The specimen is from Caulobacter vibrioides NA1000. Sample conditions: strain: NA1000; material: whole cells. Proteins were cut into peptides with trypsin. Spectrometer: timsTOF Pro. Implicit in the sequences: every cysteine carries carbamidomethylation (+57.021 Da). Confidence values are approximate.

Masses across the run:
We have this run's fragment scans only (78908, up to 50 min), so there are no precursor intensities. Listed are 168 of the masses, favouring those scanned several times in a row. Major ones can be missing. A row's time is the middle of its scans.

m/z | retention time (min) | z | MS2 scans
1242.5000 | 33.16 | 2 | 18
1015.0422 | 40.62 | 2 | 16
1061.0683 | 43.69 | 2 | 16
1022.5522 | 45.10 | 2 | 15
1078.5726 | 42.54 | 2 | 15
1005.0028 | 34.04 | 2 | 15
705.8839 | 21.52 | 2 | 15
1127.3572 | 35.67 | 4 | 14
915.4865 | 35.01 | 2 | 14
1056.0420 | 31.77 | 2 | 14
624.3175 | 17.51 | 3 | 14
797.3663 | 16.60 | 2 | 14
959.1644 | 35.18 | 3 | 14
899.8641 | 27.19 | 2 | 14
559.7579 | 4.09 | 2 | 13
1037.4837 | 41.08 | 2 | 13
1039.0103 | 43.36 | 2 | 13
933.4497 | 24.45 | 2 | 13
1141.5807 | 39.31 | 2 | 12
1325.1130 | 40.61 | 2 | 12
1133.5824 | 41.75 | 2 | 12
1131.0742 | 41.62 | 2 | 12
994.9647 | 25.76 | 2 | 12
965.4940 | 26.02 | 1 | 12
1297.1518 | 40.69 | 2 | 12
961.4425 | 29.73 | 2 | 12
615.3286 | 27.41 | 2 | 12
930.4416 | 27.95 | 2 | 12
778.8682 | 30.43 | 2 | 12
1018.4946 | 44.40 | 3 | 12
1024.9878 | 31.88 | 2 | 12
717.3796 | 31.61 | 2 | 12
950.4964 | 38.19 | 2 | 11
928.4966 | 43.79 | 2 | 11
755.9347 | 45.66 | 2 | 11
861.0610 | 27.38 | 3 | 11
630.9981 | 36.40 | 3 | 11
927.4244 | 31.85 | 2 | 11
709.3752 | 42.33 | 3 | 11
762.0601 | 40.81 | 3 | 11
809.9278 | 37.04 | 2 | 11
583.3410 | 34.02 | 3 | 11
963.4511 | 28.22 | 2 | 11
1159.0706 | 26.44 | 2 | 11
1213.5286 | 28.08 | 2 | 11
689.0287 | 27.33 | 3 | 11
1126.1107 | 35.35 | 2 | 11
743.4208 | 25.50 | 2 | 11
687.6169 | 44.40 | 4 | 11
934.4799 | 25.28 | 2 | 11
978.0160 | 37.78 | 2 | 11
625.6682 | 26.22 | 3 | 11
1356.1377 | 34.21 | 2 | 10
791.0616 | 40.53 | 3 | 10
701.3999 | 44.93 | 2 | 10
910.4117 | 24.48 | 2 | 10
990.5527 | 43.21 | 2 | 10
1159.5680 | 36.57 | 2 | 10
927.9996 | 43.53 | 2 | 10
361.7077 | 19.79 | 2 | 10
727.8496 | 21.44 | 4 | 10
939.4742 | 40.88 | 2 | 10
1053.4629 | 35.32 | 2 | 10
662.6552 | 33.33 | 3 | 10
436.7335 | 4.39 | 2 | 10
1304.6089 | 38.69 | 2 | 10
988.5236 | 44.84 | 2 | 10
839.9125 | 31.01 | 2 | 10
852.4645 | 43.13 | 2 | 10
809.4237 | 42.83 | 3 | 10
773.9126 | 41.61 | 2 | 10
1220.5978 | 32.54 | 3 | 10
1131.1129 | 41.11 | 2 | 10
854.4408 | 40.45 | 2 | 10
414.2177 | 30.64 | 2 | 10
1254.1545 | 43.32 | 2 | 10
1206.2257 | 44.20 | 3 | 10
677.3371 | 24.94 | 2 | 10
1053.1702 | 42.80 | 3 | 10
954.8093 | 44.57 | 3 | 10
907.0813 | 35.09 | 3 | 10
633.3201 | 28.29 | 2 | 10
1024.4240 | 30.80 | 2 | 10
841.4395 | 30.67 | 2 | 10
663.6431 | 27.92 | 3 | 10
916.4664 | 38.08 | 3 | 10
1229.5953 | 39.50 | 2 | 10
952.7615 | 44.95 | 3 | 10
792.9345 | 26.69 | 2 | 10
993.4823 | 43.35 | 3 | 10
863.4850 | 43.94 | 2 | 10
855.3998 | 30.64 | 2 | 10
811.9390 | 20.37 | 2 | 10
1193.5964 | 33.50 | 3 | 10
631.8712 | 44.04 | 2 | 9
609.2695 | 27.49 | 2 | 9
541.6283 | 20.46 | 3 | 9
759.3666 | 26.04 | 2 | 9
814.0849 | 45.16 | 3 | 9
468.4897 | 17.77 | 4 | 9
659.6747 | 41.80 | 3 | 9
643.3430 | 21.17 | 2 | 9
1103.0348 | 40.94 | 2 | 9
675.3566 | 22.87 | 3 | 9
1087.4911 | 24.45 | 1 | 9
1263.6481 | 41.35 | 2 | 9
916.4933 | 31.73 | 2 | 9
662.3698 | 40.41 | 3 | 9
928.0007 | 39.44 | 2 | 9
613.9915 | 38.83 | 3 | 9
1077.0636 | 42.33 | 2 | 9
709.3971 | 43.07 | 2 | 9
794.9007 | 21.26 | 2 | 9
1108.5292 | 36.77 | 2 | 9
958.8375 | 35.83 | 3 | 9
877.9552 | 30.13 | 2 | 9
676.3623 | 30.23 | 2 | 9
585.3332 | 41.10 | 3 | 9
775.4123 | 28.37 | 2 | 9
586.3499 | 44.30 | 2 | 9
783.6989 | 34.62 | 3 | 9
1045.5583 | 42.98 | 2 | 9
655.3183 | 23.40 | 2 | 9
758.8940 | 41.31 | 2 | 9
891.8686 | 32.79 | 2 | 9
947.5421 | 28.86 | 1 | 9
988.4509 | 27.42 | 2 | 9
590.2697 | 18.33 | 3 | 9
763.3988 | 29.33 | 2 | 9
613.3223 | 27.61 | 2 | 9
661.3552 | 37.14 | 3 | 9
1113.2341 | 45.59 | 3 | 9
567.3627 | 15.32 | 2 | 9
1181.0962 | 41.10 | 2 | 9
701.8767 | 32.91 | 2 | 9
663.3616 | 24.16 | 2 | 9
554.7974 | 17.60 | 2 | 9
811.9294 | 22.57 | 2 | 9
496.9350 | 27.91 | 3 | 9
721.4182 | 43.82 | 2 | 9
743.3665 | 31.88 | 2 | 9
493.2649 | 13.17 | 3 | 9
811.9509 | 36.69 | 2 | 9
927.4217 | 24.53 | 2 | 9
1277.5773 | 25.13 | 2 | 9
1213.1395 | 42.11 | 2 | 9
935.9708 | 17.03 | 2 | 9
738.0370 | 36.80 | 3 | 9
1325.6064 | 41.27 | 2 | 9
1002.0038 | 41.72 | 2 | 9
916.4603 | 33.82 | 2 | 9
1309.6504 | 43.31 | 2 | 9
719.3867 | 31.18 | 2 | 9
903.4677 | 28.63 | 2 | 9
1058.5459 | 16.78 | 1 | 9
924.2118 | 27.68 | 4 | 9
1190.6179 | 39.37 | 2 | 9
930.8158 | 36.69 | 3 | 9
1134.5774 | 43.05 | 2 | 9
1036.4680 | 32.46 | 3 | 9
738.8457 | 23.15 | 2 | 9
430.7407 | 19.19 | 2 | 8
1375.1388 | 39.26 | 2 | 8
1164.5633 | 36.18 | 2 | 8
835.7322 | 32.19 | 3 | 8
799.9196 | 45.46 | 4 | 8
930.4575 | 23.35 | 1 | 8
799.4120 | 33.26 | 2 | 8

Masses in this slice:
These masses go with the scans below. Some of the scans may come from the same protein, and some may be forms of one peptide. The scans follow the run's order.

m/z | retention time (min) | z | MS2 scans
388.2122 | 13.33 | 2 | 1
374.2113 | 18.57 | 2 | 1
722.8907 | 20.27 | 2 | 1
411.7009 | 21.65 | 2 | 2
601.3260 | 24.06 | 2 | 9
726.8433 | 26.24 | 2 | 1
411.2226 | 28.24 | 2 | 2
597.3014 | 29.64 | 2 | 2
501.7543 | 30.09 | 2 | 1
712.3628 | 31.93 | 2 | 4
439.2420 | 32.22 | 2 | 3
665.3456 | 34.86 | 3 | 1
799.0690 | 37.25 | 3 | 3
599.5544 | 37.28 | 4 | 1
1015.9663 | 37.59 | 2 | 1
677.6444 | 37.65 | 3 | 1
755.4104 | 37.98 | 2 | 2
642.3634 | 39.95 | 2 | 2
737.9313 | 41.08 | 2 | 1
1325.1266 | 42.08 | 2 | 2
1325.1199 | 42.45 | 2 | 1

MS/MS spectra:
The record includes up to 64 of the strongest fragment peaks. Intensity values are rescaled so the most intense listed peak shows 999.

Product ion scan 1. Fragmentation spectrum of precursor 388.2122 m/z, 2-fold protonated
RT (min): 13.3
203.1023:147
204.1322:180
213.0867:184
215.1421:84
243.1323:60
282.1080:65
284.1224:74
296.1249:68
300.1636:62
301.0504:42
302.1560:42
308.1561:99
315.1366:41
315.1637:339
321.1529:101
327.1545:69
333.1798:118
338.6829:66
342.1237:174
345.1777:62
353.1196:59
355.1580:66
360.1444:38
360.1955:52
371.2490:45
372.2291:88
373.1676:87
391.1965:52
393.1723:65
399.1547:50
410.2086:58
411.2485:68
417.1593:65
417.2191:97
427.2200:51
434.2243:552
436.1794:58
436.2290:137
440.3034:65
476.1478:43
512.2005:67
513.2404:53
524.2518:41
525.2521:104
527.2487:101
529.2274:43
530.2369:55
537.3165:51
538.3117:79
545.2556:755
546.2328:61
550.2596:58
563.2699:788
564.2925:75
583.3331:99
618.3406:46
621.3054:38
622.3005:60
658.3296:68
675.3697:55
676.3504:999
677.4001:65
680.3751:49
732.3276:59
Putative peptide: VLETEGK (0.99)
From: Isoleucine--tRNA ligase (ileS, Q9AAA5)
Annotation: 204.1322 (y2+), 243.1323 (LE internal), 315.1637 (y3-H2O+), 333.1798 (y3+), 338.6829 (y6++), 417.1593 (ETEG internal), 434.2243 (y4+), 545.2556 (y5-H2O+), 546.2328 (y5-NH3+), 563.2699 (y5+), 658.3296 (y6-H2O+), 676.3504 (y6+)

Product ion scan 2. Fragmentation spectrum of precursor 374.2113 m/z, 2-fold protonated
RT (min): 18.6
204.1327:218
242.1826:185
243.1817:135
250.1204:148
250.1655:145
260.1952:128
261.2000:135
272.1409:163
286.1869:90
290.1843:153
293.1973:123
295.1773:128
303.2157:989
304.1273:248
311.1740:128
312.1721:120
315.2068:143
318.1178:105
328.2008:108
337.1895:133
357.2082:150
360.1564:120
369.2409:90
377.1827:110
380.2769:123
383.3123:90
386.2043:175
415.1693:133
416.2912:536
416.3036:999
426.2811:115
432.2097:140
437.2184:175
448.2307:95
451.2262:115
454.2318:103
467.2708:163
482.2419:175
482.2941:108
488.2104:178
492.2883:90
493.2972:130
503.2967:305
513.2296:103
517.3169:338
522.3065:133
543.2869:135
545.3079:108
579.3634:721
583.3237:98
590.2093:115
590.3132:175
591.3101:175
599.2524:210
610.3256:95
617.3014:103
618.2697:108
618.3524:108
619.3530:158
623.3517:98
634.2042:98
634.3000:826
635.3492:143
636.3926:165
Putative peptide: no confident match

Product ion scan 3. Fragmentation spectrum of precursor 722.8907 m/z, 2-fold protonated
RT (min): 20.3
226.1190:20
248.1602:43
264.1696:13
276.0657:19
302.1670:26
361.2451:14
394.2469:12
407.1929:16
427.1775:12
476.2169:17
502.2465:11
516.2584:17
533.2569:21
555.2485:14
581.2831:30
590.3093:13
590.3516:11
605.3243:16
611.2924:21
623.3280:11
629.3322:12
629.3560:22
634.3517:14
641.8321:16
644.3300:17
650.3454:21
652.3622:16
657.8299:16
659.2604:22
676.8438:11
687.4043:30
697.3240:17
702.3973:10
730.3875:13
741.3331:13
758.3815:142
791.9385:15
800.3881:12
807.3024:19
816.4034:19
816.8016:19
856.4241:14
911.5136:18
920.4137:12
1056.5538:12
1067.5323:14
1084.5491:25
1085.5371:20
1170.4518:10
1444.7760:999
Putative peptide: SRGNTIEPQTITK (0.99)
From: Isoleucine--tRNA ligase (ileS, Q9AAA5)
Annotation: 248.1602 (y2+), 361.2451 (y3+), 516.2584 (b5+), 590.3093 (b11-H2O++), 590.3516 (y5+), 629.3322 (b6+), 687.4043 (y6+), 730.3875 (a7+), 758.3815 (b7+), 911.5136 (y8-H2O+), 1084.5491 (b10+), 1444.7760 (prec+)

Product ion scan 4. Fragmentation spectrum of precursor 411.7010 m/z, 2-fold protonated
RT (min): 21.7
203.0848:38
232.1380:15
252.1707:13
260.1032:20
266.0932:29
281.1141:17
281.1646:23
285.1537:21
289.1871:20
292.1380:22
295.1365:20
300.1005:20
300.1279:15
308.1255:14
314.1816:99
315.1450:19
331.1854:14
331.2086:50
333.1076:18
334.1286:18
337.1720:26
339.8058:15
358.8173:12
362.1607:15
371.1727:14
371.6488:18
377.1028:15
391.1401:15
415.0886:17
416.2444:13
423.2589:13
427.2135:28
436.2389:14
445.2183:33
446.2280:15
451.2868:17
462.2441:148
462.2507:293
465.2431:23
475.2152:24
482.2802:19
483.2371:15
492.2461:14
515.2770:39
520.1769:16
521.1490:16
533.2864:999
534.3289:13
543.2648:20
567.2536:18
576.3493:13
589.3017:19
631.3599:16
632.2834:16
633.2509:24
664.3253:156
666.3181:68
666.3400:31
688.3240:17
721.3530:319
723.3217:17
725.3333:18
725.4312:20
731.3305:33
Putative peptide: TGMAMVGR (0.99)
From: Aldo/keto reductase family protein (CCNA_03097, A0A0H3CCD3)
Annotation: 203.0848 (MA internal), 232.1380 (y2+), 314.1816 (y3-NH3+), 331.2086 (y3+), 445.2183 (y4-NH3+), 462.2507 (y4+), 533.2864 (y5+), 664.3253 (y6+), 721.3530 (y7+)

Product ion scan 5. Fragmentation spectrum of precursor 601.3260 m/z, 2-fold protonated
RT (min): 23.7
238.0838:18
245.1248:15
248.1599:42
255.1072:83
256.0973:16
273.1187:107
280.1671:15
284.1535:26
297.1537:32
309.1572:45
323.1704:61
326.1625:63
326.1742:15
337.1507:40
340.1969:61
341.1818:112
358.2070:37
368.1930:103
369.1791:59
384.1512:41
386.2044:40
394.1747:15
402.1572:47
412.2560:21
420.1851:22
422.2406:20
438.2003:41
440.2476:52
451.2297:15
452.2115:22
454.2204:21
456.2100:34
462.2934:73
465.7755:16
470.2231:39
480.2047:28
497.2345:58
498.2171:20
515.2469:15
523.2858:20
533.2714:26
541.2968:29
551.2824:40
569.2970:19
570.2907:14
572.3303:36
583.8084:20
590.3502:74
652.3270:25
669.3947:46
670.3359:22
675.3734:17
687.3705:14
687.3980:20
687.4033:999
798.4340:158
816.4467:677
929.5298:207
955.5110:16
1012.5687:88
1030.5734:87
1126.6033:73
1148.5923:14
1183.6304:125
Relative to scan 3, this peptide measures about 243.13 Da lighter. Recurring here: that scan's y2+, y5+ and y6+. Moved by the same mass: scan 3's b6+ to 386.2044 (b4+ here), b7+ to 515.2469 (b5+ here).
Putative peptide: GNTIEPQTITK (0.99)
From: Isoleucine--tRNA ligase (ileS, Q9AAA5)
Annotation: 245.1248 (a3+), 248.1599 (y2+), 255.1072 (b3-H2O+), 273.1187 (b3+), 358.2070 (a4+), 368.1930 (b4-H2O+), 369.1791 (b4-NH3+), 386.2044 (b4+), 440.2476 (PQTI internal), 456.2100 (EPQT internal), 462.2934 (y4+), 497.2345 (b5-H2O+), 498.2171 (b5-NH3+), 515.2469 (b5+), 541.2968 (PQTIT internal), 590.3502 (y5+), 669.3947 (y6-H2O+), 687.4033 (y6+), 798.4340 (y7-H2O+), 816.4467 (y7+), 929.5298 (y8+), 1012.5687 (y9-H2O+), 1030.5734 (y9+), 1126.6033 (y10-H2O+)

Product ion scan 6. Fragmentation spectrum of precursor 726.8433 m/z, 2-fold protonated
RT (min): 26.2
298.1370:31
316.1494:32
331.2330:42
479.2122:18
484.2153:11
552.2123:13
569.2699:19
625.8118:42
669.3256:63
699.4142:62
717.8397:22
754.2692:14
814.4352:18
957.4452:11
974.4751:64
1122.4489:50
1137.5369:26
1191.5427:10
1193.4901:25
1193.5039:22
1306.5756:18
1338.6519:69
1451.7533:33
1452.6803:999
Putative peptide: DSLYCDRPDALK (0.99)
From: Isoleucine--tRNA ligase (ileS, Q9AAA5)
Annotation: 298.1370 (b3-H2O+), 316.1494 (b3+), 331.2330 (y3+), 479.2122 (b4+), 484.2153 (DRPD internal), 552.2123 (LYCD internal), 569.2699 (y9++), 625.8118 (y10++), 669.3256 (y11++), 699.4142 (y6+), 717.8397 (prec-H2O++), 754.2692 (b6+), 814.4352 (y7+), 957.4452 (y8-NH3+), 974.4751 (y8+), 1122.4489 (b9+), 1137.5369 (y9+), 1193.4901 (b10+), 1306.5756 (b11+), 1452.6803 (prec+)

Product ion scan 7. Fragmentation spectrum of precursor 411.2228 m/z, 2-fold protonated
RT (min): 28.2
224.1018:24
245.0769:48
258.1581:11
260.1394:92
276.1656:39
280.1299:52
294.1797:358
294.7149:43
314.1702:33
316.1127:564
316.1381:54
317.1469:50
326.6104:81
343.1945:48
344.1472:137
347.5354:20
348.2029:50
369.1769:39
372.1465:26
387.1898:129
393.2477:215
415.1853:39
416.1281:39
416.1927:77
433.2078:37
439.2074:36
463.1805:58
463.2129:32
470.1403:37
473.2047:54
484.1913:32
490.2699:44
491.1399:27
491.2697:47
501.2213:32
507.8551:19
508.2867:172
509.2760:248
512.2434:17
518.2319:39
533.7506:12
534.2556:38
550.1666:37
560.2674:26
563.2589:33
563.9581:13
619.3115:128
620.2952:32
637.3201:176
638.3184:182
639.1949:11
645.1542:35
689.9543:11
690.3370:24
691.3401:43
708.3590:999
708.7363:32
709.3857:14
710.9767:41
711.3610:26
Putative peptide: LAEDVFK (0.99)
From: Isoleucine--tRNA ligase (ileS, Q9AAA5)
Annotation: 245.0769 (ED internal), 294.1797 (y2+), 314.1702 (b3+), 316.1127 (AED internal), 344.1472 (EDV internal), 393.2477 (y3+), 490.2699 (y4-H2O+), 619.3115 (y5-H2O+), 620.2952 (y5-NH3+), 637.3201 (y5+), 690.3370 (y6-H2O+), 708.3590 (y6+)

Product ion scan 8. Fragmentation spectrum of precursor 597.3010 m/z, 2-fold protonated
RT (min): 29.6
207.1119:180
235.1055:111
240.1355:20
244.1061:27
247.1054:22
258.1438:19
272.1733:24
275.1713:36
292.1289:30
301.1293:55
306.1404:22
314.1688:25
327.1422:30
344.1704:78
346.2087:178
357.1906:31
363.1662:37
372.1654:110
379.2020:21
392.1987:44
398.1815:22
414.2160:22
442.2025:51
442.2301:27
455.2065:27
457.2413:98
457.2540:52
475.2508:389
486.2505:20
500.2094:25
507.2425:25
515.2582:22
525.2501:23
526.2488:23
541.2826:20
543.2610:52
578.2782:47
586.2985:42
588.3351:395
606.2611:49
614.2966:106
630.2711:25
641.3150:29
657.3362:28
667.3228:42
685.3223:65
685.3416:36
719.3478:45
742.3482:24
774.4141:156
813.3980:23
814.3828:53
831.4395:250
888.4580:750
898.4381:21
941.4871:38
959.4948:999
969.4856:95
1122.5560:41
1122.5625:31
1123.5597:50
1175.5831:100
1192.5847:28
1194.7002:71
Putative peptide: AYAGGWIEAQK (0.99)
From: Isoleucine--tRNA ligase (ileS, Q9AAA5)
Annotation: 207.1119 (a2+), 235.1055 (b2+), 244.1061 (GW internal), 258.1438 (y2-NH3+), 275.1713 (y2+), 292.1289 (YAG internal), 301.1293 (GGW internal), 314.1688 (IEA internal), 346.2087 (y3+), 357.1906 (GWI internal), 363.1662 (b4+), 372.1654 (AGGW internal), 414.2160 (GGWI internal), 442.2301 (IEAQ internal), 457.2413 (y4-H2O+), 475.2508 (y4+), 588.3351 (y5+), 606.2611 (b6+), 719.3478 (b7+), 774.4141 (y6+), 831.4395 (y7+), 888.4580 (y8+), 941.4871 (y9-H2O+), 959.4948 (y9+), 1122.5560 (y10+), 1123.5597 (y10+ 13C)

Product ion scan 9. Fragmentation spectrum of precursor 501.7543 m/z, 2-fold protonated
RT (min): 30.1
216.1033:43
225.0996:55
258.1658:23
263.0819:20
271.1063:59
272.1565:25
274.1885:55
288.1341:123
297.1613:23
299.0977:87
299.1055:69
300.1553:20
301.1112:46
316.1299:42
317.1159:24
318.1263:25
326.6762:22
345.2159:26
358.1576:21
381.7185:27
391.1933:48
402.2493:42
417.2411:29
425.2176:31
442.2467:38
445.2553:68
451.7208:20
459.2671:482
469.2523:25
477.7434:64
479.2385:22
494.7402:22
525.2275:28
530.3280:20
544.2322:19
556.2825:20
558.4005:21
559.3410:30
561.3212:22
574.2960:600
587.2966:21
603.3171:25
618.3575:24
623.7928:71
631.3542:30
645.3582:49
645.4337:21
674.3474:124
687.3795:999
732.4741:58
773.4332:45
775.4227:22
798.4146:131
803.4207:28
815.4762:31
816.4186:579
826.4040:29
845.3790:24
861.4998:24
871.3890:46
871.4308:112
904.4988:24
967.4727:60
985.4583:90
Putative peptide: WELDGQVR (0.99)
From: Isoleucine--tRNA ligase (ileS, Q9AAA5)
Annotation: 274.1885 (y2+), 288.1341 (a2+), 316.1299 (b2+), 402.2493 (y3+), 442.2467 (y4-NH3+), 459.2671 (y4+), 544.2322 (b4+), 556.2825 (y5-H2O+), 574.2960 (y5+), 687.3795 (y6+), 798.4146 (y7-H2O+), 816.4186 (y7+)

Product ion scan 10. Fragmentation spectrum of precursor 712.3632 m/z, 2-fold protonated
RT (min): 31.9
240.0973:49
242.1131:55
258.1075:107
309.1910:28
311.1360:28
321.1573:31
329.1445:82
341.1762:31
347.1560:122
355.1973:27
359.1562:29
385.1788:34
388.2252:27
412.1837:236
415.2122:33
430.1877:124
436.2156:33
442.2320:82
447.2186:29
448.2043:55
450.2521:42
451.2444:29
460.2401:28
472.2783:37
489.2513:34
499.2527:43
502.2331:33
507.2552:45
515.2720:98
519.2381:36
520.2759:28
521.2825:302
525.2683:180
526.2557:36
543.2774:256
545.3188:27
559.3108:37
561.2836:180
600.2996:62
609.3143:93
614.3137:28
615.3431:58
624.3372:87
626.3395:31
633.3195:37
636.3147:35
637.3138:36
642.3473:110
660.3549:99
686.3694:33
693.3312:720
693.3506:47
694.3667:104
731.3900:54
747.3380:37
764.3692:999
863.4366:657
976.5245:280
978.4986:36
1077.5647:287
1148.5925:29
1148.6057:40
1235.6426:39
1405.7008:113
Putative peptide: TSSATLVAGDAGAFR (0.99)
From: Isoleucine--tRNA ligase (ileS, Q9AAA5)
Annotation: 258.1075 (b3-H2O+), 329.1445 (b4-H2O+), 347.1560 (b4+), 430.1877 (b5-H2O+), 448.2043 (b5+), 521.2825 (y5+), 543.2774 (b6-H2O+), 561.2836 (b6+), 609.3143 (y13-H2O++), 636.3147 (y6+), 642.3473 (b7-H2O+), 660.3549 (b7+), 693.3312 (y7+), 731.3900 (b8+), 747.3380 (y8-NH3+), 764.3692 (y8+), 863.4366 (y9+), 976.5245 (y10+), 1077.5647 (y11+), 1148.6057 (y12+), 1235.6426 (y13+)

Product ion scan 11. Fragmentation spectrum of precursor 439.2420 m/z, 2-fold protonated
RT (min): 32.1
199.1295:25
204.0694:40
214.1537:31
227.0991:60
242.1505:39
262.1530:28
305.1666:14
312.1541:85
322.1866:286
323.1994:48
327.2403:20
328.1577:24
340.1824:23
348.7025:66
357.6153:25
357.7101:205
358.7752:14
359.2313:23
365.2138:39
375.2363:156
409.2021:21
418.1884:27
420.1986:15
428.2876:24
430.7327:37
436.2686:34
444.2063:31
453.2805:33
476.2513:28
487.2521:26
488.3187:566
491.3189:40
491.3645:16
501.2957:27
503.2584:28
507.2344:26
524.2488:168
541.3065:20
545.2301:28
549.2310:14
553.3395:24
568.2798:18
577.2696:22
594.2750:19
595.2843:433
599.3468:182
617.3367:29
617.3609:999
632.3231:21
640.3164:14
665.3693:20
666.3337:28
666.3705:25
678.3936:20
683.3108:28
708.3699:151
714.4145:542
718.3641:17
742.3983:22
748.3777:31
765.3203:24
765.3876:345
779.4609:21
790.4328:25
Putative peptide: YPELSLR (0.98)
From: Isoleucine--tRNA ligase (ileS, Q9AAA5)
Annotation: 348.7025 (y6-H2O++), 357.7101 (y6++), 375.2363 (y3+), 430.7327 (prec-NH3++), 488.3187 (y4+), 599.3468 (y5-H2O+), 617.3609 (y5+), 714.4145 (y6+)
Likely also present: LGLASDFR/2 at m/z 439.74, with 322.1866 (y2+), 524.2488 (y4+), 595.2843 (y5+), 708.3699 (y6+), 765.3876 (y7+)

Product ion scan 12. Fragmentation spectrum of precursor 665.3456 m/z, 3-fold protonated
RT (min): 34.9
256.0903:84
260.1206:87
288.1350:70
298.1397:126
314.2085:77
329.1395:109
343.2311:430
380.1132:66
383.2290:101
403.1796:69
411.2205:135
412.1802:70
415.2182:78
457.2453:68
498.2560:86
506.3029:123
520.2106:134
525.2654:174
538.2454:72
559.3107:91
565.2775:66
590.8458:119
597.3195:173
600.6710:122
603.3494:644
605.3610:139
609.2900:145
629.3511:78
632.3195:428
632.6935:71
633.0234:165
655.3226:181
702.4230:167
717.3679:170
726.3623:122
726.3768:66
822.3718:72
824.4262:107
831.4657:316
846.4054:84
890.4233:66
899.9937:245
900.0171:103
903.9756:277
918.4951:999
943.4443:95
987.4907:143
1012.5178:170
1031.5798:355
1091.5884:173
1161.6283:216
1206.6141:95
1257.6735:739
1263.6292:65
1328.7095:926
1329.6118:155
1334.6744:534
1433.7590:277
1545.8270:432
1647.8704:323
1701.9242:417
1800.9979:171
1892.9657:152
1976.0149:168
Relative to scan 10, the neutral mass is about 570.30 Da heavier. Moved by the same mass: that scan's y5+ to 1091.5884 (y10+ here), y6+ to 1206.6141 (y11+ here), y7+ to 1263.6292 (y12+ here), y8+ to 1334.6744 (y13+ here), y9+ to 1433.7590 (y14+ here).
Putative peptide: TSSATLVAGDAGAFRVDEVK (0.90)
From: Isoleucine--tRNA ligase (ileS, Q9AAA5)
Annotation: 329.1395 (b4-H2O+), 632.3195 (y12++), 717.3679 (y14++), 824.4262 (y16++), 1091.5884 (y10+), 1206.6141 (y11+), 1263.6292 (y12+), 1334.6744 (y13+), 1433.7590 (y14+), 1647.8704 (y16+), 1892.9657 (y19+)
Likely also present: APELSEVPYPVK/2 at m/z 664.86, with 298.1397 (b3+), 343.2311 (y3+), 411.2205 (b4+), 498.2560 (b5+), 603.3494 (y5+), 702.4230 (y6+), 726.3623 (b7+), 831.4657 (y7+), 918.4951 (y8+), 1031.5798 (y9+), 1257.6735 (y11+)

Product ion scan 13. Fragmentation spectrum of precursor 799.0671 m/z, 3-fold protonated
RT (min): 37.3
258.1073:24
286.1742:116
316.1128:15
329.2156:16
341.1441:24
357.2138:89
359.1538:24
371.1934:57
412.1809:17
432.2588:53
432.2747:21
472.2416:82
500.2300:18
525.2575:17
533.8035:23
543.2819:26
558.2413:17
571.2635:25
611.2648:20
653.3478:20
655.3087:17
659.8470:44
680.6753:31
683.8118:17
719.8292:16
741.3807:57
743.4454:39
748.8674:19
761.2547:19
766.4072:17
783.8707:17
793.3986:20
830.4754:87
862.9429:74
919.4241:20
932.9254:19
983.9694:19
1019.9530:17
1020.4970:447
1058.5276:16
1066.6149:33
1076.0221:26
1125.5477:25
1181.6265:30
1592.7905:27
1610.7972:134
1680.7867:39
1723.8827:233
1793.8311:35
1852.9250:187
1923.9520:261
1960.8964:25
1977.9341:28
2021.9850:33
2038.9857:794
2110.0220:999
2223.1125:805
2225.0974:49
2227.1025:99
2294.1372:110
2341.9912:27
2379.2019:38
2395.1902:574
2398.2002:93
Putative peptide: TALADAEIEYHDHVSPTIWVK (0.99)
From: Isoleucine--tRNA ligase (ileS, Q9AAA5)
Annotation: 258.1073 (ADA internal), 286.1742 (b3+), 316.1128 (DAE internal), 329.2156 (a4+), 357.2138 (b4+), 371.1934 (ALAD internal), 432.2588 (y3+), 472.2416 (b5+), 533.8035 (y9++), 543.2819 (b6+), 659.8470 (y11++), 741.3807 (y12++), 743.4454 (y6+), 793.3986 (prec-NH3+++), 830.4754 (y7+), 1066.6149 (y9+), 1181.6265 (y10+), 1592.7905 (y13-H2O+), 1610.7972 (y13+), 1723.8827 (y14+), 1852.9250 (y15+), 1923.9520 (y16+), 2021.9850 (y17-NH3+), 2038.9857 (y17+), 2110.0220 (y18+), 2223.1125 (y19+), 2294.1372 (y20+), 2395.1902 (prec+)

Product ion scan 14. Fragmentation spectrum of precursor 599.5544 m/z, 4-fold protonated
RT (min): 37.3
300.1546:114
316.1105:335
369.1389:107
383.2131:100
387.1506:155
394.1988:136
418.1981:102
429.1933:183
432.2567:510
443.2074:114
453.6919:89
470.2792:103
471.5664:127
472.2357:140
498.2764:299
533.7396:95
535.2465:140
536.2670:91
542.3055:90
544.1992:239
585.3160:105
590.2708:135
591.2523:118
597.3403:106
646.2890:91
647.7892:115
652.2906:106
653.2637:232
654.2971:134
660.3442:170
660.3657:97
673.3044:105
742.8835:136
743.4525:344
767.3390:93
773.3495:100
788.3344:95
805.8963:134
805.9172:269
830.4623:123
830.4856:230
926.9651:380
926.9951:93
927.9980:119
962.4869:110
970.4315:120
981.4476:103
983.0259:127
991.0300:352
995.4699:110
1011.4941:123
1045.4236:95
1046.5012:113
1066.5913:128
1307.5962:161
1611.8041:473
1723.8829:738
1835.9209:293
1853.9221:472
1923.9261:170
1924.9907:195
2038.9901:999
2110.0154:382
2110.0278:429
The same neutral mass as scan 13, in a different charge state and at about the same time. Recurring here: that scan's y3+, y6+, y7+, y9+, y14+, y16+, y17+ and y18+.
Putative peptide: TALADAEIEYHDHVSPTIWVK (0.99)
From: Isoleucine--tRNA ligase (ileS, Q9AAA5)
Annotation: 300.1546 (LAD internal), 387.1506 (ADAE internal), 432.2567 (y3+), 472.2357 (b5+), 597.3403 (PTIWV internal), 654.2971 (b7-H2O+), 743.4525 (y6+), 805.8963 (y13++), 830.4856 (y7+), 926.9651 (y15++), 962.4869 (y16++), 1011.4941 (y17-NH3++), 1046.5012 (y18-H2O++), 1066.5913 (y9+), 1723.8829 (y14+), 1835.9209 (y15-NH3+), 1923.9261 (y16+), 2038.9901 (y17+), 2110.0278 (y18+)

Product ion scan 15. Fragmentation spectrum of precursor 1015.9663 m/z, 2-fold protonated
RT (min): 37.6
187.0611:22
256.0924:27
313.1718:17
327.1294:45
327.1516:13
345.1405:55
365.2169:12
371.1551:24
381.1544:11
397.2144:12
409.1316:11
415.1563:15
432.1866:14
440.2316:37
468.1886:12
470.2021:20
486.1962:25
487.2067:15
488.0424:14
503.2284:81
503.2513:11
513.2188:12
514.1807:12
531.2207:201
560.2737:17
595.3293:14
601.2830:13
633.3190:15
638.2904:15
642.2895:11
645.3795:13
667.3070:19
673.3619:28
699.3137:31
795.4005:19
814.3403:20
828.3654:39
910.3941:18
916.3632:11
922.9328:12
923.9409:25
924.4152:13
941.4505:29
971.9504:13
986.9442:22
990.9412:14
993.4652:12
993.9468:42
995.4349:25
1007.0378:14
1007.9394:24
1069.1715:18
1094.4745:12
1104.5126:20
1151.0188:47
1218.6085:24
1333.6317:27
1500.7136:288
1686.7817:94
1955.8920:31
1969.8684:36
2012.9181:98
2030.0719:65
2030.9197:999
Putative peptide: ADSAWPADLYLEGSDQHR (0.99)
From: Isoleucine--tRNA ligase (ileS, Q9AAA5)
Annotation: 256.0924 (b3-H2O+), 327.1294 (b4-H2O+), 345.1405 (b4+), 381.1544 (DQH internal), 440.2316 (y3+), 468.1886 (SDQH internal), 470.2021 (WPAD internal), 503.2284 (a5+), 513.2188 (b5-H2O+), 531.2207 (b5+), 560.2737 (PADLY internal), 642.2895 (y5+), 673.3619 (PADLYL internal), 699.3137 (b7+), 814.3403 (b8+), 828.3654 (y7+), 922.9328 (y16++), 924.4152 (y8-NH3+), 941.4505 (y8+), 971.9504 (y17-NH3++), 1104.5126 (y9+), 1500.7136 (y13+), 1686.7817 (y14+), 2030.9197 (prec+)

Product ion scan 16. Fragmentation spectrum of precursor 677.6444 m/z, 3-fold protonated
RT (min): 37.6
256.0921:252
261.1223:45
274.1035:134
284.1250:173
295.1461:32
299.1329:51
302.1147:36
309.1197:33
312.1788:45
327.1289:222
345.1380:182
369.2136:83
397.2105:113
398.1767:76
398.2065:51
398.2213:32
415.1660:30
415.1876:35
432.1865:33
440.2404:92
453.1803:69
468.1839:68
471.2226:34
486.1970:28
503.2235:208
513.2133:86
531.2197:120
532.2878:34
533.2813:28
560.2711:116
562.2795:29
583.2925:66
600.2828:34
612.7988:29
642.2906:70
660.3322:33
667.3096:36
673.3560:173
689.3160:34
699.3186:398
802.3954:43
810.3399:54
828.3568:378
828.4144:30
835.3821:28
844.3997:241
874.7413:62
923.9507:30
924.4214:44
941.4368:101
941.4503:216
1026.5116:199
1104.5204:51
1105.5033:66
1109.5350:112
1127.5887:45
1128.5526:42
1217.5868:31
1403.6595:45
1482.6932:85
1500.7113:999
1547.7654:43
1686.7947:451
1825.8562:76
Same neutral mass as scan 15, in a different charge state and at about the same time. The peaks in common include scan 15's b7+, y3+, y5+, y7+, y8+, y9+, y13+ and y14+.
Putative peptide: ADSAWPADLYLEGSDQHR (0.99)
From: Isoleucine--tRNA ligase (ileS, Q9AAA5)
Annotation: 256.0921 (b3-H2O+), 274.1035 (b3+), 284.1250 (PAD internal), 295.1461 (y2-NH3+), 312.1788 (y2+), 327.1289 (b4-H2O+), 345.1380 (b4+), 397.2105 (PADL internal), 440.2404 (y3+), 468.1839 (SDQH internal), 471.2226 (y8++), 503.2235 (a5+), 513.2133 (b5-H2O+), 531.2197 (b5+), 560.2711 (PADLY internal), 600.2828 (y10-H2O++), 642.2906 (y5+), 673.3560 (PADLYL internal), 699.3186 (b7+), 810.3399 (y7-H2O+), 828.3568 (y7+), 835.3821 (y14-NH3++), 924.4214 (y8-NH3+), 941.4368 (y8+), 1104.5204 (y9+), 1217.5868 (y10+), 1403.6595 (y12+), 1482.6932 (y13-H2O+), 1500.7113 (y13+), 1686.7947 (y14+)

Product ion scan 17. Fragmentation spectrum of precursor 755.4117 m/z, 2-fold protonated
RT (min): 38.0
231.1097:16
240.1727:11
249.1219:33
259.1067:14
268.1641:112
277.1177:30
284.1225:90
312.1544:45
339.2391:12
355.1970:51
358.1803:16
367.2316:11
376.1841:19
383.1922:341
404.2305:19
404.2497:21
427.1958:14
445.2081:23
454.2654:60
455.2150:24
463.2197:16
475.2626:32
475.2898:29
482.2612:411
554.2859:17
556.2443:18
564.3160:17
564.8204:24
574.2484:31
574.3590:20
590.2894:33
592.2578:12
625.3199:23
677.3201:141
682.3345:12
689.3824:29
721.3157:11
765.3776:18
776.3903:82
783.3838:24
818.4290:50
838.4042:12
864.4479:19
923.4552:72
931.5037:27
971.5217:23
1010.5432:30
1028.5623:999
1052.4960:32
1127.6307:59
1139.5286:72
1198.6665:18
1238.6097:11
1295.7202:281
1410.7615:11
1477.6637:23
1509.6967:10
Putative peptide: VDPAVPIEDVAGTVK (0.99)
From: Aldo/keto reductase family protein (CCNA_03097, A0A0H3CCD3)
Annotation: 268.1641 (PAV internal), 284.1225 (DPA internal), 312.1544 (b3+), 355.1970 (a4+), 383.1922 (b4+), 404.2497 (y4+), 454.2654 (a5+), 455.2150 (PIED internal), 475.2898 (y5+), 482.2612 (b5+), 554.2859 (PIEDV internal), 564.3160 (y11++), 574.3590 (y6+), 625.3199 (PIEDVA internal), 689.3824 (y7+), 818.4290 (y8+), 931.5037 (y9+), 1010.5432 (y10-H2O+), 1028.5623 (y10+), 1127.6307 (y11+), 1198.6665 (y12+), 1295.7202 (y13+)

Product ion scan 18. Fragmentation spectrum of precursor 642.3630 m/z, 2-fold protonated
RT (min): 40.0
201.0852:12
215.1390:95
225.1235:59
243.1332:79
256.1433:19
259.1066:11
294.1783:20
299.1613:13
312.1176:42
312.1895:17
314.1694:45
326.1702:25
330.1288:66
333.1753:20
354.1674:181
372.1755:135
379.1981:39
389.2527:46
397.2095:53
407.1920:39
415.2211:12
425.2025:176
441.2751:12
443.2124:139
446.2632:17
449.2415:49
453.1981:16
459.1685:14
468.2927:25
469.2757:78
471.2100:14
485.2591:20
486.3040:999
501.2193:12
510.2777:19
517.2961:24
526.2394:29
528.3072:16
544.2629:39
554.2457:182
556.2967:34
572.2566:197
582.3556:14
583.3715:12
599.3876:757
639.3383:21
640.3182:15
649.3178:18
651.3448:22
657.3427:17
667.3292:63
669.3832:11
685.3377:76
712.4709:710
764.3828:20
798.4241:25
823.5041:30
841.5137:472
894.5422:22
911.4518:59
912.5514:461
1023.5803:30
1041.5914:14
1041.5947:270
Putative peptide: ELEAEILPTLR (0.99)
From: Aldo/keto reductase family protein (CCNA_03097, A0A0H3CCD3)
Annotation: 201.0852 (EA internal), 215.1390 (a2+), 225.1235 (b2-H2O+), 243.1332 (b2+), 312.1176 (EAE-H2O internal), 312.1895 (LPT internal), 314.1694 (LEA internal), 330.1288 (EAE internal), 354.1674 (b3-H2O+), 372.1755 (b3+), 389.2527 (y3+), 415.2211 (a4+), 425.2025 (b4-H2O+), 443.2124 (b4+), 468.2927 (y4-H2O+), 469.2757 (y4-NH3+), 486.3040 (y4+), 544.2629 (a5+), 554.2457 (b5-H2O+), 572.2566 (b5+), 582.3556 (y5-NH3+), 599.3876 (y5+), 657.3427 (a6+), 667.3292 (b6-H2O+), 685.3377 (b6+), 712.4709 (y6+), 798.4241 (b7+), 823.5041 (y7-H2O+), 841.5137 (y7+), 894.5422 (y8-H2O+), 912.5514 (y8+), 1023.5803 (y9-H2O+), 1041.5947 (y9+)

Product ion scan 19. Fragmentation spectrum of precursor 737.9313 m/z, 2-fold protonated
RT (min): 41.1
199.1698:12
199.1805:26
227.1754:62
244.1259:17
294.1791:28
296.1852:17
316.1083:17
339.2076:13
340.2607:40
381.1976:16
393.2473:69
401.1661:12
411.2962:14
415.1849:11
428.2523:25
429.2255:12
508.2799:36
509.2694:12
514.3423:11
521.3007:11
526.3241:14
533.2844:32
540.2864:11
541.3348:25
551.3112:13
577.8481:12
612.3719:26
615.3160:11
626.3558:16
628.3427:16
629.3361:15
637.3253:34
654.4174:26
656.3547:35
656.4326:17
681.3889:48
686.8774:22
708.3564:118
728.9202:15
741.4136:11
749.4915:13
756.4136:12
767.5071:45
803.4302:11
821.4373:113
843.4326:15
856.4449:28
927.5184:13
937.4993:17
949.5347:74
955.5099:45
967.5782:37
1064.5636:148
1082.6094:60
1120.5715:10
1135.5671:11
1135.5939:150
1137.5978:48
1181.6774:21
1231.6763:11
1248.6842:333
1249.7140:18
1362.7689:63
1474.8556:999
Compared with scan 7, this peptide measures about 653.42 Da heavier. The peaks in common include that scan's y2+, y3+, y5+ and y6+. Moved by the same mass: that scan's b3+ to 967.5782 (b9+ here).
Putative peptide: LIIADKLAEDVFK (0.99)
From: Isoleucine--tRNA ligase (ileS, Q9AAA5)
Annotation: 199.1805 (a2+), 227.1754 (b2+), 294.1791 (y2+), 340.2607 (b3+), 393.2473 (y3+), 411.2962 (b4+), 415.1849 (AEDV internal), 428.2523 (IADK internal), 508.2799 (y4+), 526.3241 (b5+), 637.3253 (y5+), 654.4174 (b6+), 656.3547 (b12-NH3++), 681.3889 (y12++), 708.3564 (y6+), 728.9202 (prec-H2O++), 749.4915 (b7-H2O+), 767.5071 (b7+), 803.4302 (y7-H2O+), 821.4373 (y7+), 949.5347 (y8+), 967.5782 (b9+), 1064.5636 (y9+), 1082.6094 (b10+), 1135.5939 (y10+), 1181.6774 (b11+), 1248.6842 (y11+), 1474.8556 (prec+)

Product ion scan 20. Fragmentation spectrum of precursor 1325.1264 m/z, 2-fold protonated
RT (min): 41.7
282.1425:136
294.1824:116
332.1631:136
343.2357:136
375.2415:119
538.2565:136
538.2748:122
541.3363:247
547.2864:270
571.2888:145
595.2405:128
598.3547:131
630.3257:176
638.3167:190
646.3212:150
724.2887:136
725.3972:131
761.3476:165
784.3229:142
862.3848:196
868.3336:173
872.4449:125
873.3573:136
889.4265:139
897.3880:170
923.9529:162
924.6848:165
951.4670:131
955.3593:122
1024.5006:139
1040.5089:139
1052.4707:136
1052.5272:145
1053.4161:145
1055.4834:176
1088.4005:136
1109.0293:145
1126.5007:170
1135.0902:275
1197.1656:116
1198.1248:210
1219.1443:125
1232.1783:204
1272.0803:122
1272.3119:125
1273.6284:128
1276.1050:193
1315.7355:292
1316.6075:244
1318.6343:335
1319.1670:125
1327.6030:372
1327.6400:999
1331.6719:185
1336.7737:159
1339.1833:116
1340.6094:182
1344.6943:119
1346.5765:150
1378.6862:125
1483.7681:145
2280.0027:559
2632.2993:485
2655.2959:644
Putative peptide: VSAIGLGCMGM[Oxidation]GQVYGTALETGDAFK (0.70); alternatively VSAIGLGCM[Oxidation]GMGQVYGTALETGDAFK (0.15)
Too few site-determining ions to place the modification firmly.
From: Aldo/keto reductase family protein (CCNA_03097, A0A0H3CCD3)
Annotation (first sequence): 294.1824 (y2+), 541.3363 (b6+), 598.3547 (b7+), 638.3167 (y6+), 889.4265 (b9+), 951.4670 (y9+), 1052.5272 (y10+), 1316.6075 (prec-NH3++)

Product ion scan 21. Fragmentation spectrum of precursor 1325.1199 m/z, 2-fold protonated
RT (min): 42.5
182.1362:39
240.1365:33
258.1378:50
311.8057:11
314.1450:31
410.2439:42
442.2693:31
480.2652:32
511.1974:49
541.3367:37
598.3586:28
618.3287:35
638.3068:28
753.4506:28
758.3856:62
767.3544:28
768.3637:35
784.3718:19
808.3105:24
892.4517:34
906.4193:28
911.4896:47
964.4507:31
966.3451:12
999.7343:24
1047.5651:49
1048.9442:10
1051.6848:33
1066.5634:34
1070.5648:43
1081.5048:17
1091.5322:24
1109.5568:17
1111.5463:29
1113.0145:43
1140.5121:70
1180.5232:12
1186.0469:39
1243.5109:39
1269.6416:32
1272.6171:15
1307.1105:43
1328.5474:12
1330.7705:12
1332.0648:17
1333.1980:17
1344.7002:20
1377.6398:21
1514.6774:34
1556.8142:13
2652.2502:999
Putative peptide: VSAIGLGCMGM[Oxidation]GQVYGTALETGDAFK (0.55); alternatively VSAIGLGCM[Oxidation]GMGQVYGTALETGDAFK (0.35)
Too few site-determining ions to place the modification firmly.
From: Aldo/keto reductase family protein (CCNA_03097, A0A0H3CCD3)
Annotation (first sequence): 240.1365 (b3-H2O+), 410.2439 (b5-H2O+), 541.3367 (b6+), 598.3586 (b7+), 638.3068 (y6+), 758.3856 (b8+), 767.3544 (y7+), 1091.5322 (y11-H2O+), 1109.5568 (y11+), 1272.6171 (y12+), 1377.6398 (b14+)

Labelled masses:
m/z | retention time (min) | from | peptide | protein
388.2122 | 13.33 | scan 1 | VLETEGK | ileS
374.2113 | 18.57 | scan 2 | unknown | -
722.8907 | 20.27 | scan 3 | SRGNTIEPQTITK | ileS
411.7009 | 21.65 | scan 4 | TGMAMVGR | Aldo/keto reductase family protein (A0A0H3CCD3)
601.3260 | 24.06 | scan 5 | GNTIEPQTITK | ileS
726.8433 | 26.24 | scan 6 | DSLYCDRPDALK | ileS
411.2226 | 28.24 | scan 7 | LAEDVFK | ileS
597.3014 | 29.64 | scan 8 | AYAGGWIEAQK | ileS
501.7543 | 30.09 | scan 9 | WELDGQVR | ileS
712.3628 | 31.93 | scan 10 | TSSATLVAGDAGAFR | ileS
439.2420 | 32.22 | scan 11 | YPELSLR | ileS
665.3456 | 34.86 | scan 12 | TSSATLVAGDAGAFRVDEVK | ileS
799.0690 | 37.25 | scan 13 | TALADAEIEYHDHVSPTIWVK | ileS
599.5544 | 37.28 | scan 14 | TALADAEIEYHDHVSPTIWVK | ileS
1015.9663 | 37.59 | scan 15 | ADSAWPADLYLEGSDQHR | ileS
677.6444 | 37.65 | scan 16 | ADSAWPADLYLEGSDQHR | ileS
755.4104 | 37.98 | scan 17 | VDPAVPIEDVAGTVK | Aldo/keto reductase family protein (A0A0H3CCD3)
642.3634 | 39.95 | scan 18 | ELEAEILPTLR | Aldo/keto reductase family protein (A0A0H3CCD3)
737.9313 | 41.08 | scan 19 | LIIADKLAEDVFK | ileS
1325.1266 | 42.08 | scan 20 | VSAIGLGCMGM[Oxidation]GQVYGTALETGDAFK (site uncertain) | Aldo/keto reductase family protein (A0A0H3CCD3)
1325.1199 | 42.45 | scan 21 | VSAIGLGCMGM[Oxidation]GQVYGTALETGDAFK (site uncertain) | Aldo/keto reductase family protein (A0A0H3CCD3)

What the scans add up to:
- Scans 1, 3, 5, 6, 7, 8, 9, 10, 11, 12, 13, 14, 15, 16 and 19: 13 peptides of Isoleucine--tRNA ligase (ileS, Q9AAA5). These scans cover residues 143-153, 208-228, 291-303, 399-405, 590-607, 646-658, 733-740, 773-784, 901-920 and 950-956 of its 969 residues.
- Scans 4, 17, 18, 20 and 21: 4 peptides of Aldo/keto reductase family protein (CCNA_03097, A0A0H3CCD3). These scans cover residues 12-37, 132-146, 189-199 and 326-333 of its 333 residues.